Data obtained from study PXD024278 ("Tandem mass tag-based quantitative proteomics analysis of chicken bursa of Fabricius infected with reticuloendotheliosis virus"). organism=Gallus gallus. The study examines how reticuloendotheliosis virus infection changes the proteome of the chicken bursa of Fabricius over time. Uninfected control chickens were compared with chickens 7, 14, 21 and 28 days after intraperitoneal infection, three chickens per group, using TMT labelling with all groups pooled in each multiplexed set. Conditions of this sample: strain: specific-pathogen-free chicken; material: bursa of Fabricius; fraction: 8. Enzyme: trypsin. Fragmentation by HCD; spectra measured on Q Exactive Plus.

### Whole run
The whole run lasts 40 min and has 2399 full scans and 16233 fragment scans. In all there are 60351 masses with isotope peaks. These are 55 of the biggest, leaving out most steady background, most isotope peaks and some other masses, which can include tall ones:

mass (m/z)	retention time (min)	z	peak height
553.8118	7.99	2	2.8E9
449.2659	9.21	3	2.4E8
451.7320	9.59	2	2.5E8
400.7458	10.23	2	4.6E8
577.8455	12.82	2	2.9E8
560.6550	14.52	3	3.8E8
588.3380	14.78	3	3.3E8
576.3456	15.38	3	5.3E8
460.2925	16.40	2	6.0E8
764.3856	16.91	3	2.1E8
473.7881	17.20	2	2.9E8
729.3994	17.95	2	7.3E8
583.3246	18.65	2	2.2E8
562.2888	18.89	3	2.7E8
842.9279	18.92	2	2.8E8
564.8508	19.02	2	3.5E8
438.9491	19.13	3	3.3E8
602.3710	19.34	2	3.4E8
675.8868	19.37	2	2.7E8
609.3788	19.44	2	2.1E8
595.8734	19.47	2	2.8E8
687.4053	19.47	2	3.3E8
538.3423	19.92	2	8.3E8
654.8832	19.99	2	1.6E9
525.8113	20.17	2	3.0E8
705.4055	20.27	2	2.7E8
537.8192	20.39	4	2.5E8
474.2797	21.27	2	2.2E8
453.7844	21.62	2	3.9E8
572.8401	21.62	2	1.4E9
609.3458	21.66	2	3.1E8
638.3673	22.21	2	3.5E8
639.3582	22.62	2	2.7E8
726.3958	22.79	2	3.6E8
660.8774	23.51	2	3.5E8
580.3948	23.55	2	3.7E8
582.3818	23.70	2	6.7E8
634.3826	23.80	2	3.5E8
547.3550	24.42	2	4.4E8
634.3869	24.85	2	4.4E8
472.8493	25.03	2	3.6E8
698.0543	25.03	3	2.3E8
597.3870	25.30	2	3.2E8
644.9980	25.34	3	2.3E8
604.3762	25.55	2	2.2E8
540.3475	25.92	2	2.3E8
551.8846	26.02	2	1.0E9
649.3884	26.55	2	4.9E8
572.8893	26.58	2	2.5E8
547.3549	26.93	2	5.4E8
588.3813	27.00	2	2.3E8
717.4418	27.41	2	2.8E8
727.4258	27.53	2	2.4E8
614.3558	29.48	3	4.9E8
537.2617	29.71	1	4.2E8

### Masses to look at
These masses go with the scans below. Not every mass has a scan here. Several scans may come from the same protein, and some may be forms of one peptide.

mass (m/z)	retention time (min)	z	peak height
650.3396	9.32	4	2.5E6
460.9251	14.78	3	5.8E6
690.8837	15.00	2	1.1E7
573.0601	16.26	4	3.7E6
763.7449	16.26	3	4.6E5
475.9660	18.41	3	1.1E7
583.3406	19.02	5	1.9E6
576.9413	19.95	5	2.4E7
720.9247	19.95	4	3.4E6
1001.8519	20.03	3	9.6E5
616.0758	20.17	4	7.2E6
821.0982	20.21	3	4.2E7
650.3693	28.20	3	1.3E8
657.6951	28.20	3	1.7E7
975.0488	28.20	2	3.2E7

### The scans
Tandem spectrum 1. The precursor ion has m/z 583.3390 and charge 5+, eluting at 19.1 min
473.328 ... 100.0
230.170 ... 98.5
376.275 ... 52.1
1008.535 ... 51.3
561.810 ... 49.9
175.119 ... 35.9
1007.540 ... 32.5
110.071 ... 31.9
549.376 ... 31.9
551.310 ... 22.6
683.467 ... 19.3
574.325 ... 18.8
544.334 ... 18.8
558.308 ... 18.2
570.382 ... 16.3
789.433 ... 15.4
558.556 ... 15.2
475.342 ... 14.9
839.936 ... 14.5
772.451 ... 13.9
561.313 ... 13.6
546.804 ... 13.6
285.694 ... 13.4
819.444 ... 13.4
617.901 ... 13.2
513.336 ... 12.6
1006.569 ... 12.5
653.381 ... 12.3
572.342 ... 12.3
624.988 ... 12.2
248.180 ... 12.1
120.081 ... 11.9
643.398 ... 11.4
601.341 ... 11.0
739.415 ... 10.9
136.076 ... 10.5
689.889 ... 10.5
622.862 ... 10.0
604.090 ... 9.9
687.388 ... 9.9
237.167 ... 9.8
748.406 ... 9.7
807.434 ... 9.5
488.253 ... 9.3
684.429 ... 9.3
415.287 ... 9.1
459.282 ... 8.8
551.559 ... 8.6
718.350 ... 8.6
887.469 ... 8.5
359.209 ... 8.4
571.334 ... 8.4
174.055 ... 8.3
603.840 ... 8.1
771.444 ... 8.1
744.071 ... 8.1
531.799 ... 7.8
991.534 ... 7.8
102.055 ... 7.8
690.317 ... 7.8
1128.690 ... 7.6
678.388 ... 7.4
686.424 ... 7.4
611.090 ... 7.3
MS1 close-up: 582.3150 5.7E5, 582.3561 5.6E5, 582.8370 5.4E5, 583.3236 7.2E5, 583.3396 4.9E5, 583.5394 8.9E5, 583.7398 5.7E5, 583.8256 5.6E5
Fragment assignments:
y1 +K[TMT6plex]	376.275
y2 +P	473.328
y2²⁺	237.167
y4 +PL	683.467
y6²⁺ +GK[TMT6plex]	549.376
y7²⁺ +H	617.901
b4	544.334
b5 +V	643.398
b6 +E	772.451
b7 +D	887.469
b8²⁺ +K[TMT6plex]	622.862
b9²⁺ +E	687.388
b11²⁺ +SW[Dioxidation]	839.936
b13³⁺ +HG	624.988
b14³⁺ +K[TMT6plex]	744.071
b9-H2O²⁺	678.388
immonium E	102.055
immonium H	110.071
cleaved tag	230.170
Sequence: [TMT6plex]-GISGVEDK[TMT6plex]ESW[Dioxidation]HGK[TMT6plex]PLPK[TMT6plex] - very likely
Source protein: Transketolase (TKT, F1P1A5)

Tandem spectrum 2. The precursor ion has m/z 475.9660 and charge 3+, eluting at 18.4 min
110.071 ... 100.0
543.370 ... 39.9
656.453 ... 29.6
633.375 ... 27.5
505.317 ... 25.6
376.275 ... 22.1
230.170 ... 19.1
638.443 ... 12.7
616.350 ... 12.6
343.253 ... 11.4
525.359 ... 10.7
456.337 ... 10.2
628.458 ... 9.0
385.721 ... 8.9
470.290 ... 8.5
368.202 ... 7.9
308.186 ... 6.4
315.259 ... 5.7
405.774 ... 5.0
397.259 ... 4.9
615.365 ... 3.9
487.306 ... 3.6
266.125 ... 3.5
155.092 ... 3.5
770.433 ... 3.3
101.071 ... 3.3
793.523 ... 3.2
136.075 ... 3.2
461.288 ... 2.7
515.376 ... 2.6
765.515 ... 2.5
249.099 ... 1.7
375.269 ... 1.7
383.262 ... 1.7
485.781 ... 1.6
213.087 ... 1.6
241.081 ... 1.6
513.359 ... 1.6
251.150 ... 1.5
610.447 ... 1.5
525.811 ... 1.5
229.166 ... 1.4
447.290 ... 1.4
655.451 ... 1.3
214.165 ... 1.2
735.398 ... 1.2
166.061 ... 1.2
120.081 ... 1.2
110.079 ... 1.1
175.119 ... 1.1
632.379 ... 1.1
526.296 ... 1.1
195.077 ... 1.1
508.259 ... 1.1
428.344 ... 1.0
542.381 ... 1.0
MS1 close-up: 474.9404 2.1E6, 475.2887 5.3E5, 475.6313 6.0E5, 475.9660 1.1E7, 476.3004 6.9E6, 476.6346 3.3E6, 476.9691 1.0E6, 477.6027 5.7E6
Fragment assignments:
y1 +K[TMT6plex]	376.275
y2 +E	505.317
y3 +Q	633.375
y4 +H	770.433
y4²⁺	385.721
y6²⁺ +SL	485.781
b1 +[TMT6plex]-I	343.253
b2 +I	456.337
b3 +S	543.370
b4 +L	656.453
b5²⁺ +H	397.259
b6²⁺ +Q	461.288
b7²⁺ +E	525.811
y2-H2O	487.306
y3-H2O	615.365
y3-NH3	616.350
y3-H2O²⁺	308.186
b3-H2O	525.359
b4-H2O	638.443
a1	315.259
a2	428.344
a3	515.376
a4	628.458
precursor-NH3³⁺	470.290
LH internal	251.150
HQ internal	266.125
immonium Q	101.071
immonium H	110.071
cleaved tag	230.170
Sequence: [TMT6plex]-IISLHQEK[TMT6plex] - near certain
Source protein: Leucyl-cystinyl aminopeptidase (LNPEP, A0A8V0YL83)

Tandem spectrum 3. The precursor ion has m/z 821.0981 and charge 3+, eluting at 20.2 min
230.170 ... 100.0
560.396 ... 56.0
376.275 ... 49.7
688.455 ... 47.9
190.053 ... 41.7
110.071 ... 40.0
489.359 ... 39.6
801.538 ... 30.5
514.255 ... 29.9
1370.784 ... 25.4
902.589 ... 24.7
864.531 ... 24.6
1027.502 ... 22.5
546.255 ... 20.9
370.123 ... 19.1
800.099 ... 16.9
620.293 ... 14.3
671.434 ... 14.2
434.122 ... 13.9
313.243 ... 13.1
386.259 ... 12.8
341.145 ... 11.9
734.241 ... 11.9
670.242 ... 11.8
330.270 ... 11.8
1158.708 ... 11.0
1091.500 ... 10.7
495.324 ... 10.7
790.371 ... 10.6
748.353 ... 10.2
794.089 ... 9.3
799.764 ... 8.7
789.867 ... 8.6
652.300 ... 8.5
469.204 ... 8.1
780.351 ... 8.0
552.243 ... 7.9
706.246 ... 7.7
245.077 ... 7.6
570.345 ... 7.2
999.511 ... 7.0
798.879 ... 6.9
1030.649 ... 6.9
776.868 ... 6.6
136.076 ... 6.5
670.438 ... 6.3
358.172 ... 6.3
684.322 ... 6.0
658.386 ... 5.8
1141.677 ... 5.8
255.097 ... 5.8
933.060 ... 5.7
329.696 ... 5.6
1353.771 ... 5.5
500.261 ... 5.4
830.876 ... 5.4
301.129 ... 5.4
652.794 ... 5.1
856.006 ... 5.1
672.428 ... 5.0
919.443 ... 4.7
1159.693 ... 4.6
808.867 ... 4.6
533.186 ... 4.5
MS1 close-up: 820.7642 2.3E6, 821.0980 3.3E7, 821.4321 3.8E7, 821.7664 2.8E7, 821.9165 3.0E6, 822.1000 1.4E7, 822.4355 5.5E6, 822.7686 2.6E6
Fragment assignments:
y1 +K[TMT6plex]	376.275
y2 +L	489.359
y3 +A	560.396
y4 +Q	688.455
y5 +L	801.538
y6 +T	902.589
y7 +Q	1030.649
y8 +Q	1158.708
y10 +PD	1370.784
y11²⁺ +K[TMT6plex]	864.531
y12²⁺ +H	933.060
b1 +[Acetyl]-M[Oxidation]	190.053
b3 +ED	434.122
b5 +YH	734.241
b6 +K[TMT6plex]	1091.500
b6²⁺	546.255
b8²⁺ +PD	652.300
b10²⁺ +QQ	780.351
b11²⁺ +T	830.876
y4-NH3	671.434
y8-NH3	1141.677
y11-NH3²⁺	856.006
b2-CH4SO	255.097
b3-CH4SO	370.123
b4-CH4SO	533.186
b5-CH4SO	670.242
b6-CH4SO	1027.502
a5	706.246
precursor-CH4SO³⁺	799.764
ED internal	245.077
YH internal	301.129
PDQ internal	341.145
QQT internal	358.172
PDQQ internal	469.204
HK[TMT6plex] internal	495.324
K[TMT6plex]PD internal	570.345
YHK[TMT6plex] internal	658.386
immonium H	110.071
immonium Y	136.076
cleaved tag	230.170
precursor-CH4SO³⁺ iso1	800.099
Sequence: [Acetyl]-M[Oxidation]EDYHK[TMT6plex]PDQQTLQALK[TMT6plex] - near certain
Source protein: Transketolase (TKT, F1P1A5)

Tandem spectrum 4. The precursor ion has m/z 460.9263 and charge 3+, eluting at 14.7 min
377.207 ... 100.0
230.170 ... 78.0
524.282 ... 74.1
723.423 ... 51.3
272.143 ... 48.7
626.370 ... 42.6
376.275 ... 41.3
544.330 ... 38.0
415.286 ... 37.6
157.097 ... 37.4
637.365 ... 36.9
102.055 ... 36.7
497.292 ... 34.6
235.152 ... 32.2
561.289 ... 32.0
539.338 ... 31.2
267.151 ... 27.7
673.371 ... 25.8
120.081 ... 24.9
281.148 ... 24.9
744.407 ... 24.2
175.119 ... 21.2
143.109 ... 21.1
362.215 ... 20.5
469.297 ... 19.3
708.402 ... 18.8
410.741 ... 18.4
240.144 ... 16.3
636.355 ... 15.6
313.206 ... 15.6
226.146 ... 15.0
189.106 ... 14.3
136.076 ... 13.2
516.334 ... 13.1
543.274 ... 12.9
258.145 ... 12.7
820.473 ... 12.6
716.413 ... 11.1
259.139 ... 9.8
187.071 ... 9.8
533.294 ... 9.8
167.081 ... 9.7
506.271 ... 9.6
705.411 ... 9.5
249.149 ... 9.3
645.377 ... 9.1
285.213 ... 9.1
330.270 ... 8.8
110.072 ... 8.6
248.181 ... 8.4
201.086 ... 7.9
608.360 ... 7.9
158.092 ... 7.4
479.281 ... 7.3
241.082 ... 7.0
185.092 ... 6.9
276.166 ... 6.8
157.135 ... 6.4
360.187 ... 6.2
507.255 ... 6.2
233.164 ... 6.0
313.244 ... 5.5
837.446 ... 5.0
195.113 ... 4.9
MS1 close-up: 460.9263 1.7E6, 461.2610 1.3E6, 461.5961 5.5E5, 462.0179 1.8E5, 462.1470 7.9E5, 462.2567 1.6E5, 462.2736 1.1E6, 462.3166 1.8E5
Fragment assignments:
y1 +K[TMT6plex]	376.275
y2 +Y	539.338
y3 +S	626.370
y4 +P	723.423
y4²⁺	362.215
y5 +P	820.473
y5²⁺	410.741
b1 +[TMT6plex]-M[Oxidation]	377.207
b3 +PS	561.289
y3-H2O	608.360
y4-H2O	705.411
b3-CH4SO	497.292
b3-H2O	543.274
a3	533.294
immonium Y	136.076
cleaved tag	230.170
Sequence: [TMT6plex]-M[Oxidation]PSPPSYK[TMT6plex] - near certain
Source protein: Transketolase (TKT, F1P1A5)

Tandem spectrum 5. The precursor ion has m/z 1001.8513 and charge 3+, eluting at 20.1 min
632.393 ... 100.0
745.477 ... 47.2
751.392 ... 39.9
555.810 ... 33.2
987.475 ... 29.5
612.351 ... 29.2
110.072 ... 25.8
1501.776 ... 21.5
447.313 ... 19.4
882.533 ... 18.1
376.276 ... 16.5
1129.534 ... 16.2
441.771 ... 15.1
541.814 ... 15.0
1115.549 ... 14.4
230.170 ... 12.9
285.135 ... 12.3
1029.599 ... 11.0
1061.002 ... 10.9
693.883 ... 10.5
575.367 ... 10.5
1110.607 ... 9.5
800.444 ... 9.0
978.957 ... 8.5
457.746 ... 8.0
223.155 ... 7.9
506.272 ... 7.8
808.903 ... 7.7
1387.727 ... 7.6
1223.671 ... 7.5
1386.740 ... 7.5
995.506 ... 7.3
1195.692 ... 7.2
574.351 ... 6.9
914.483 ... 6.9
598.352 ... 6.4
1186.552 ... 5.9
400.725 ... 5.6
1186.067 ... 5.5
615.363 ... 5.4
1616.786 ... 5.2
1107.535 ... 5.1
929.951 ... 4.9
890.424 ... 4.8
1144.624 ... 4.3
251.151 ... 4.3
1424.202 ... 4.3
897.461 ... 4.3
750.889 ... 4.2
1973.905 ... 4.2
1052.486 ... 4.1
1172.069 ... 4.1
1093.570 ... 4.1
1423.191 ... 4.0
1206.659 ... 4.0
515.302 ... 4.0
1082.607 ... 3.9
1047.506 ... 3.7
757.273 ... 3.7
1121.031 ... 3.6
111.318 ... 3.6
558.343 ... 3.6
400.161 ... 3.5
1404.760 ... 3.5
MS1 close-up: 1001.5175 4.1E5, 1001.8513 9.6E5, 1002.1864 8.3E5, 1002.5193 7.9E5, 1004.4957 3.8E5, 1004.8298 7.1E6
Fragment assignments:
y1 +K[TMT6plex]	376.276
y2 +A	447.313
y3 +Q	575.367
y4 +G	632.393
y5 +I	745.477
y6 +H	882.533
y6²⁺	441.771
y7 +F	1029.599
y7²⁺	515.302
y8 +D	1144.624
y10 +NE	1387.727
y12 +NN[Deamidated]	1616.786
y12²⁺	808.903
y13²⁺ +Y	890.424
b3 +[TMT6plex]-TSR	574.351
b5 +PE	800.444
b5²⁺	400.725
b6 +N	914.483
b6²⁺	457.746
b7²⁺ +P	506.272
b8 +V	1110.607
b8²⁺	555.810
b9 +I	1223.671
b9²⁺	612.351
b10 +Y	1386.740
b10²⁺	693.883
b14²⁺	929.951
b15 +D	1973.905
b15²⁺	987.475
b16²⁺ +F	1061.002
b17²⁺ +H	1129.534
b18²⁺ +I	1186.067
y3-NH3	558.343
y4-NH3	615.363
b6-NH3	897.461
b8-NH3	1093.570
b9-NH3	1206.659
b15-NH3²⁺	978.957
b16-NH3²⁺	1052.486
b17-NH3²⁺	1121.031
a8	1082.607
a9	1195.692
precursor-H2O³⁺	995.506
precursor²⁺	1501.776
HI-CO internal	223.155
HI internal	251.151
FH internal	285.135
DFH internal	400.161
immonium H	110.072
cleaved tag	230.170
Sequence: [TMT6plex]-TSRPENPVIYNN[Deamidated]NEDFHIGQAK[TMT6plex] isolated at M+1 - toss-up; [TMT6plex]-TSRPENPVIYN[Deamidated]NNEDFHIGQAK[TMT6plex] isolated at M+1 - long shot; [TMT6plex]-TSRPENPVIYNNN[Deamidated]EDFHIGQAK[TMT6plex] isolated at M+1 - long shot
Source protein: Transketolase (TKT, F1P1A5)

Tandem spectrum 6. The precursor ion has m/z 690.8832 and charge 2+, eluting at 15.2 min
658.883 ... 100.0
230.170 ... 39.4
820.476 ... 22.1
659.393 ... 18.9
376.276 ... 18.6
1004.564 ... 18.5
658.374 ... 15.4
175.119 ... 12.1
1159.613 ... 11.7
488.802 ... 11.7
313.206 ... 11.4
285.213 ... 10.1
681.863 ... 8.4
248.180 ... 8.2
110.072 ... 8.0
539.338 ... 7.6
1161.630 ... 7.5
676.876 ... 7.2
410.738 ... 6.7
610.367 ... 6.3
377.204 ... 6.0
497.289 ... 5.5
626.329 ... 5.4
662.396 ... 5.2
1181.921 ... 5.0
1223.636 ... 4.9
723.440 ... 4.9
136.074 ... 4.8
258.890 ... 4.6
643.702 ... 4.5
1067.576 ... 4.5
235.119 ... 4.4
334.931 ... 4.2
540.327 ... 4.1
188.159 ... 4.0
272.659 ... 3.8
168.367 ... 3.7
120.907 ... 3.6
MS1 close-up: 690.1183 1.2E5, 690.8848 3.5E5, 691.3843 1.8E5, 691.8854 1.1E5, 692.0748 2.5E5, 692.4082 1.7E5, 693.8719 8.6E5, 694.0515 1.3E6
The same neutral mass as scan 4, in a different charge state. The peaks in common include scan 4's b1, y1, y2, y5 and y5²⁺.
Fragment assignments:
y1 +K[TMT6plex]	376.276
y2 +Y	539.338
y5 +PPS	820.476
y5²⁺	410.738
y7 +PS	1004.564
b1 +[TMT6plex]-M[Oxidation]	377.204
b3-CH4SO	497.289
precursor-CH4SO²⁺	658.883
immonium Y	136.074
cleaved tag	230.170
Sequence: [TMT6plex]-M[Oxidation]PSPPSYK[TMT6plex] - near certain
Source protein: Transketolase (TKT, F1P1A5)

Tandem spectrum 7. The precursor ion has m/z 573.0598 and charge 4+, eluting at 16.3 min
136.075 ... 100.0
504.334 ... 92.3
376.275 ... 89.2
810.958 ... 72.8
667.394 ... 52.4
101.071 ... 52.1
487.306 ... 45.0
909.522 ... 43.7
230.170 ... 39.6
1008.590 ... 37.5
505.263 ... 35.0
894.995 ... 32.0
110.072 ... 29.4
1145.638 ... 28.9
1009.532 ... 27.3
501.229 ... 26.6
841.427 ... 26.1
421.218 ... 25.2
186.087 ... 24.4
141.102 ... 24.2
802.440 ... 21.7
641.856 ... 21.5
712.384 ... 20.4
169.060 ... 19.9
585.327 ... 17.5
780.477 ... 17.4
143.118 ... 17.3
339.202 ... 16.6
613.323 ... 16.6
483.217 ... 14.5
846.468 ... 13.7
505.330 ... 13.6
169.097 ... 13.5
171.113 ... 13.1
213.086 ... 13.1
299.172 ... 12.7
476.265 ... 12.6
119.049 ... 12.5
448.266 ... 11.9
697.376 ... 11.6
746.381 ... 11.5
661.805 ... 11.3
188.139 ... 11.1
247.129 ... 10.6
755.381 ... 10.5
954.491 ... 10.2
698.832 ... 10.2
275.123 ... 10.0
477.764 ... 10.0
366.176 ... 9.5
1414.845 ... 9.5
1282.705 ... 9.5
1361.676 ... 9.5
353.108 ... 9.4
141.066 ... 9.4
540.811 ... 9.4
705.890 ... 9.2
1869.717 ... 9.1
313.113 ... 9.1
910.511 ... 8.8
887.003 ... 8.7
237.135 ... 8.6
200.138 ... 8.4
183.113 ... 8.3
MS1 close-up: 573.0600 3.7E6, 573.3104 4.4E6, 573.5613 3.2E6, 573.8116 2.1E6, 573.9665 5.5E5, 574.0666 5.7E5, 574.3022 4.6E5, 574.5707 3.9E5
Fragment assignments:
y1 +K[TMT6plex]	376.275
y2 +Q	504.334
y3 +Y	667.394
y4 +I	780.477
y5 +E	909.522
y6 +V	1008.590
y7 +H	1145.638
y8 +H	1282.705
y8²⁺	641.856
y9²⁺ +Q	705.890
y11²⁺ +PL	810.958
y12²⁺ +A	846.468
y13²⁺ +P	894.995
b2 +LG	171.113
b3 +Q	299.172
b5 +SD	501.229
b14²⁺	755.381
y2-NH3	487.306
y9-NH3²⁺	697.376
y11-NH3²⁺	802.440
b5-H2O	483.217
b14-H2O²⁺	746.381
a2	143.118
PA-CO internal	141.102
PA internal	169.097
GQ internal	186.087
DP internal	213.086
HV internal	237.135
HH-CO internal	247.129
HH internal	275.123
PLQ internal	339.202
HVE internal	366.176
VEIY internal	505.263
PLQHH internal	613.323
PLQHHV internal	712.384
immonium Q	101.071
immonium H	110.072
immonium Y	136.075
cleaved tag	230.170
Sequence: LGQSDPAPLQHHVEIYQK[TMT6plex] - near certain
Source protein: Transketolase (TKT, F1P1A5)

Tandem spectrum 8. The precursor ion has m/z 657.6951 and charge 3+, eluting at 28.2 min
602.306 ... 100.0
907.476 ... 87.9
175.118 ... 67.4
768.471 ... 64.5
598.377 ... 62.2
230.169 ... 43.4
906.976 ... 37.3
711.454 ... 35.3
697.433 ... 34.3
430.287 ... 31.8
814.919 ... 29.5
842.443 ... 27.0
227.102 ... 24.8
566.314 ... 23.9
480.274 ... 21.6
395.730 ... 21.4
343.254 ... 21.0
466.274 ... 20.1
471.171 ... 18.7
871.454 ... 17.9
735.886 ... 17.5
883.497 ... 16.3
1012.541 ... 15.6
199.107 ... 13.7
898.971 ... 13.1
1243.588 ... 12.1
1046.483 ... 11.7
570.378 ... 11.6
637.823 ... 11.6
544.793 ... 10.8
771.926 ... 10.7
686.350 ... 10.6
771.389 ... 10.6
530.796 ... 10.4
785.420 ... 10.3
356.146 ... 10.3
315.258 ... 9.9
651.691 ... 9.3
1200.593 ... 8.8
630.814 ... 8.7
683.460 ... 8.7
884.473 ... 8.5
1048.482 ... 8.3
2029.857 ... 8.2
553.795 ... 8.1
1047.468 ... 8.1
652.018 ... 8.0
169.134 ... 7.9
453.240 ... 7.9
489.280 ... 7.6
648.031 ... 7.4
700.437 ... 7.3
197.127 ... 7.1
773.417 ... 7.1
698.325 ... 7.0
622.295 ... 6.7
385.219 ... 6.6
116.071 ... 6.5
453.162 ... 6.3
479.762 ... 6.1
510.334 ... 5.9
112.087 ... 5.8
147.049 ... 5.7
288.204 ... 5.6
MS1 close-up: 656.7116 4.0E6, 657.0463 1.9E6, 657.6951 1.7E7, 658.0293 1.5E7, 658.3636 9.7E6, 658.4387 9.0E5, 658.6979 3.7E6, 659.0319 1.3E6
Fragment assignments:
y1 +R	175.118
y2 +I	288.204
y6	697.433
y7 +A	768.471
y8 +D	883.497
y9 +E	1012.541
y11²⁺ +PE[Cation:Na]	630.814
y14²⁺ +PAL	771.389
y15²⁺ +S	814.919
b1 +[TMT6plex]-L	343.254
b2 +S	430.287
b4 +PA	598.377
b5 +L	711.454
y3-NH3	385.219
y11-NH3	1243.588
y11-NH3²⁺	622.295
a1	315.258
a4	570.378
a5	683.460
precursor-H2O³⁺	651.691
precursor-NH3³⁺	652.018
immonium R-NH3	112.087
cleaved tag	230.169
Sequence: [TMT6plex]-LSPALPEEDAPVVNIR and a sodium ion in place of a proton (+21.982 Da), position not fixed by the fragments - very likely
Source protein: Transketolase (TKT, F1P1A5)

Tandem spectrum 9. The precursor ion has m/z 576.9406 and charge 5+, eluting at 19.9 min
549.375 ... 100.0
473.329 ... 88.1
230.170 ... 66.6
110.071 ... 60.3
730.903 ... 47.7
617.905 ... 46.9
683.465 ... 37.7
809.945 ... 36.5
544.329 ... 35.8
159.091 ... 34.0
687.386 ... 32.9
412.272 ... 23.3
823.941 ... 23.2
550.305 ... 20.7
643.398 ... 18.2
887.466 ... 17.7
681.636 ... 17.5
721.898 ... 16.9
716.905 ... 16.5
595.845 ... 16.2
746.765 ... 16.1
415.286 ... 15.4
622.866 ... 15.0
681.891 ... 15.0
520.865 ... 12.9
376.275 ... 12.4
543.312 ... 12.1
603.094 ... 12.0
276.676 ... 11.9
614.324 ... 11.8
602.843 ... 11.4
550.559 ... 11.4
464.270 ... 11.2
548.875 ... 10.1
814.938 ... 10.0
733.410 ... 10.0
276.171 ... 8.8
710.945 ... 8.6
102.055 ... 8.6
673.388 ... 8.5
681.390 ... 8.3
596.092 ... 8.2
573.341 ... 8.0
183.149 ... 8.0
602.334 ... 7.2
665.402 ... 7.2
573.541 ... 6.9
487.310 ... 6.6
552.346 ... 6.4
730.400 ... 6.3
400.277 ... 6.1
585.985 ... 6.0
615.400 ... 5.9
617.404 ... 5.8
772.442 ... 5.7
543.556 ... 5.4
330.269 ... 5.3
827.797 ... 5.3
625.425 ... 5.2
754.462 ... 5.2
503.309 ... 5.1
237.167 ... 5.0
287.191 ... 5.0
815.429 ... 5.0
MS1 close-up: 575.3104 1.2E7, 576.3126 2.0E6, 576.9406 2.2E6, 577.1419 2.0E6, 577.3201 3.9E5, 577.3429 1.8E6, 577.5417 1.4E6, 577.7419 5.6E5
Against scan 1, the neutral mass is about 31.99 Da lighter. The peaks in common include that scan's b8²⁺, b9²⁺, y1, y2, y2²⁺, y4, y6²⁺ and y7²⁺. Shifted by that mass, divided by the ion's charge: that scan's b11²⁺ to 823.941, b13³⁺ to 614.324, b14³⁺ to 733.410.
Fragment assignments:
y1 +K[TMT6plex]	376.275
y2 +P	473.329
y2²⁺	237.167
y4 +PL	683.465
y5²⁺ +K[TMT6plex]	520.865
y6²⁺ +G	549.375
y7²⁺ +H	617.905
y7³⁺	412.272
y8²⁺ +W	710.945
y9²⁺ +S	754.462
y9³⁺	503.309
y13³⁺	746.765
b1 +[TMT6plex]-G	287.191
b2 +I	400.277
b3 +S	487.310
b4 +G	544.329
b5 +V	643.398
b6 +E	772.442
b7 +D	887.466
b8²⁺ +K[TMT6plex]	622.866
b9²⁺ +E	687.386
b10²⁺ +S	730.903
b11²⁺ +W	823.941
b13³⁺ +HG	614.324
b14³⁺ +K[TMT6plex]	733.410
b10-H2O²⁺	721.898
b11-H2O²⁺	814.938
b11-NH3²⁺	815.429
a5	615.400
precursor-H2O⁵⁺	573.341
precursor-NH3⁵⁺	573.541
GK[TMT6plex] internal	415.286
HGK[TMT6plex] internal	552.346
EDK[TMT6plex] internal	602.334
GK[TMT6plex]PL internal	625.425
immonium E	102.055
immonium H	110.071
immonium W	159.091
cleaved tag	230.170
Sequence: [TMT6plex]-GISGVEDK[TMT6plex]ESWHGK[TMT6plex]PLPK[TMT6plex] - near certain
Source protein: Transketolase (TKT, F1P1A5)

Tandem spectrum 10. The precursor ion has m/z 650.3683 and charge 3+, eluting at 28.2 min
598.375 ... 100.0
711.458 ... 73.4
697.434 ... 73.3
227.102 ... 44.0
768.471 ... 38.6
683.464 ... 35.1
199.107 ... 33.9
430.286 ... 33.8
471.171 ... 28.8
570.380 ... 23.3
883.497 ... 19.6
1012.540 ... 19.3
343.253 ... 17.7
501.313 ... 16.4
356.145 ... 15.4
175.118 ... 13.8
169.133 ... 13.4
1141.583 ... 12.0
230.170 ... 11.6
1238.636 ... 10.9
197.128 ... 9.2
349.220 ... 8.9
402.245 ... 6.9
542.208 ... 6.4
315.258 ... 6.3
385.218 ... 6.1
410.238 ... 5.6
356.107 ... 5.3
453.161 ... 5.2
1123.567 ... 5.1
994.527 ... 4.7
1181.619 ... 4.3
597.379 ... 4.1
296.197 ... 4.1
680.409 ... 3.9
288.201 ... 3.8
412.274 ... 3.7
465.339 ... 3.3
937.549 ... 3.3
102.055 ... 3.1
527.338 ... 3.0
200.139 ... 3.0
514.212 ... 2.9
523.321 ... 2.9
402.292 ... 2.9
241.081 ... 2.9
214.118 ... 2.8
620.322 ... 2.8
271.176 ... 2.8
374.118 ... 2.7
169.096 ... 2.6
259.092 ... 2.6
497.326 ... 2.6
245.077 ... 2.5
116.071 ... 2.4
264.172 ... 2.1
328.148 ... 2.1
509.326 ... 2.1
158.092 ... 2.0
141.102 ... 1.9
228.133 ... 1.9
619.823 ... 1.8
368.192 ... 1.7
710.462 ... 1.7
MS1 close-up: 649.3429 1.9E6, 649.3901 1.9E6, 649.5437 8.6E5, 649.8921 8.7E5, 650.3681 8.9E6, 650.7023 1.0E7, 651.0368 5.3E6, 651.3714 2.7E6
Compared with scan 8, the neutral mass is about 21.98 Da lighter. Shared peaks include that scan's b4, b5, y1, y2, y6, y7, y8 and y9. Moved by the same mass, divided by the ion's charge: that scan's y11²⁺ to 619.823.
Fragment assignments:
y1 +R	175.118
y2 +I	288.201
y3 +N	402.245
y4 +V	501.313
y6 +PV	697.434
y6²⁺	349.220
y7 +A	768.471
y8 +D	883.497
y9 +E	1012.540
y10 +E	1141.583
y11 +P	1238.636
y11²⁺	619.823
b1 +[TMT6plex]-L	343.253
b2 +S	430.286
b3 +P	527.338
b4 +A	598.375
b5 +L	711.458
b7 +PE	937.549
b9 +ED	1181.619
y1-NH3	158.092
y2-NH3	271.176
y3-NH3	385.218
y6-NH3	680.409
y9-H2O	994.527
y10-H2O	1123.567
b2-H2O	412.274
b3-H2O	509.326
a1	315.258
a2	402.292
a4	570.380
a5	683.464
PA-CO internal	141.102
PA internal	169.096
PV-CO internal	169.133
PV internal	197.128
PE-CO internal	199.107
NI-CO internal	200.139
VN internal	214.118
PE internal	227.102
NI internal	228.133
EE-H2O internal	241.081
ED internal	245.077
EE internal	259.092
PVV internal	296.197
EED-H2O internal	356.107
PEE internal	356.145
EED internal	374.118
PVVN internal	410.238
PEED internal	471.171
PVVNI internal	523.321
PEEDA internal	542.208
immonium E	102.055
cleaved tag	230.170
y11²⁺ iso1	620.322
Sequence: [TMT6plex]-LSPALPEEDAPVVNIR - near certain
Source protein: Transketolase (TKT, F1P1A5)

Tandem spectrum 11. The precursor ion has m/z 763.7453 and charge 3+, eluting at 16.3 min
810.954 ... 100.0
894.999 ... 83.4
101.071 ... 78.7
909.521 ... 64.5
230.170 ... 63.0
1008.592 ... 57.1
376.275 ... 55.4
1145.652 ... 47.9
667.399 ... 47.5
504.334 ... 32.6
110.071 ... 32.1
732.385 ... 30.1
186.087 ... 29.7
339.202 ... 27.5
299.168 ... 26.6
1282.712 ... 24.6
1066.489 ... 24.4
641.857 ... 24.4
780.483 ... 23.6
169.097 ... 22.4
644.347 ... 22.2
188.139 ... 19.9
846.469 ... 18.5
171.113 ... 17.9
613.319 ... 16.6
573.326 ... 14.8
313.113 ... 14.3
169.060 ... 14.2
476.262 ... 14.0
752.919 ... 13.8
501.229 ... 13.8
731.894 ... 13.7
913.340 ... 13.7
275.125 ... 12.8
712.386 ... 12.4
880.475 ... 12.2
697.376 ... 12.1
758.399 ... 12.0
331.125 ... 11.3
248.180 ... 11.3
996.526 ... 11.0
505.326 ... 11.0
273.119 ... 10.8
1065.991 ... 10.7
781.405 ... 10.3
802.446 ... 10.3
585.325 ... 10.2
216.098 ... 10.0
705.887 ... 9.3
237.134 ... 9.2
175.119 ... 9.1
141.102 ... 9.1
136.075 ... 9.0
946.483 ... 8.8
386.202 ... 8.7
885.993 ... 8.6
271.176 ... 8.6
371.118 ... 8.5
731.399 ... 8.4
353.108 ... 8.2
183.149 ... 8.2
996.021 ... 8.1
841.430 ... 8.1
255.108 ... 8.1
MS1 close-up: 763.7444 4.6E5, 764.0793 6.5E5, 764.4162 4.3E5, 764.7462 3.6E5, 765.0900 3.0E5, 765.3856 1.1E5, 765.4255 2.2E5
Same neutral mass as scan 7, at another charge and at about the same time. Shared peaks include scan 7's y6, y7, y8, y8²⁺, y9²⁺, y11²⁺, y12²⁺ and y13²⁺.
Fragment assignments:
y1 +K[TMT6plex]	376.275
y2 +Q	504.334
y3 +Y	667.399
y4 +I	780.483
y5 +E	909.521
y6 +V	1008.592
y7 +H	1145.652
y7²⁺	573.326
y8 +H	1282.712
y8²⁺	641.857
y9²⁺ +Q	705.887
y11²⁺ +PL	810.954
y12²⁺ +A	846.469
y13²⁺ +P	894.999
y15²⁺ +SD	996.021
b2 +LG	171.113
b3 +Q	299.168
b4 +S	386.202
b5 +D	501.229
y9-NH3²⁺	697.376
y11-NH3²⁺	802.446
y13-H2O²⁺	885.993
a3	271.176
PA-CO internal	141.102
PA internal	169.097
GQ internal	186.087
QS internal	216.098
HV internal	237.134
GQS-H2O internal	255.108
GQS internal	273.119
HH internal	275.125
QSD-H2O internal	313.113
QSD internal	331.125
PLQ internal	339.202
PLQH internal	476.262
PLQHH internal	613.319
PAPLQH internal	644.347
PLQHHV internal	712.386
immonium Q	101.071
immonium H	110.071
immonium Y	136.075
cleaved tag	230.170
y15²⁺ iso1	996.526
Sequence: LGQSDPAPLQHHVEIYQK[TMT6plex] - near certain
Source protein: Transketolase (TKT, F1P1A5)

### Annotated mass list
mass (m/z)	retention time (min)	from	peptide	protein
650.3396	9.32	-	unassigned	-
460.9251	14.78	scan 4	[TMT6plex]-M[Oxidation]PSPPSYK[TMT6plex]	TKT
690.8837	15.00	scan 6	[TMT6plex]-M[Oxidation]PSPPSYK[TMT6plex]	TKT
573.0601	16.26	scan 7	LGQSDPAPLQHHVEIYQK[TMT6plex]	TKT
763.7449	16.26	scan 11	LGQSDPAPLQHHVEIYQK[TMT6plex]	TKT
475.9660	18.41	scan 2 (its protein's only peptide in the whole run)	[TMT6plex]-IISLHQEK[TMT6plex]	LNPEP (rests on one peptide)
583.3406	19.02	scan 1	[TMT6plex]-GISGVEDK[TMT6plex]ESW[Dioxidation]HGK[TMT6plex]PLPK[TMT6plex]	TKT
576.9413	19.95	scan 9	[TMT6plex]-GISGVEDK[TMT6plex]ESWHGK[TMT6plex]PLPK[TMT6plex]	TKT
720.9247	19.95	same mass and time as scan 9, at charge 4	[TMT6plex]-GISGVEDK[TMT6plex]ESWHGK[TMT6plex]PLPK[TMT6plex]	TKT
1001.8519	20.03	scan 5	[TMT6plex]-TSRPENPVIYNN[Deamidated]NEDFHIGQAK[TMT6plex] isolated at M+1 (uncertain)	TKT
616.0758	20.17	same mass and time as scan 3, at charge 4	[Acetyl]-M[Oxidation]EDYHK[TMT6plex]PDQQTLQALK[TMT6plex]	TKT
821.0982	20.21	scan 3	[Acetyl]-M[Oxidation]EDYHK[TMT6plex]PDQQTLQALK[TMT6plex]	TKT
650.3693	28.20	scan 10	[TMT6plex]-LSPALPEEDAPVVNIR	TKT
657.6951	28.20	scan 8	[TMT6plex]-LSPALPEEDAPVVNIR + a sodium ion in place of a proton (+21.982 Da) (site open)	TKT
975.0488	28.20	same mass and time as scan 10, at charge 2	[TMT6plex]-LSPALPEEDAPVVNIR	TKT

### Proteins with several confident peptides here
- Scans 1, 3, 4, 5, 6, 7, 8, 9, 10 and 11: 6 peptides of Transketolase (TKT, F1P1A5). These scans cover residues 1-16, 187-204, 247-264, 284-299, 303-310 and 472-493 of its 627 residues.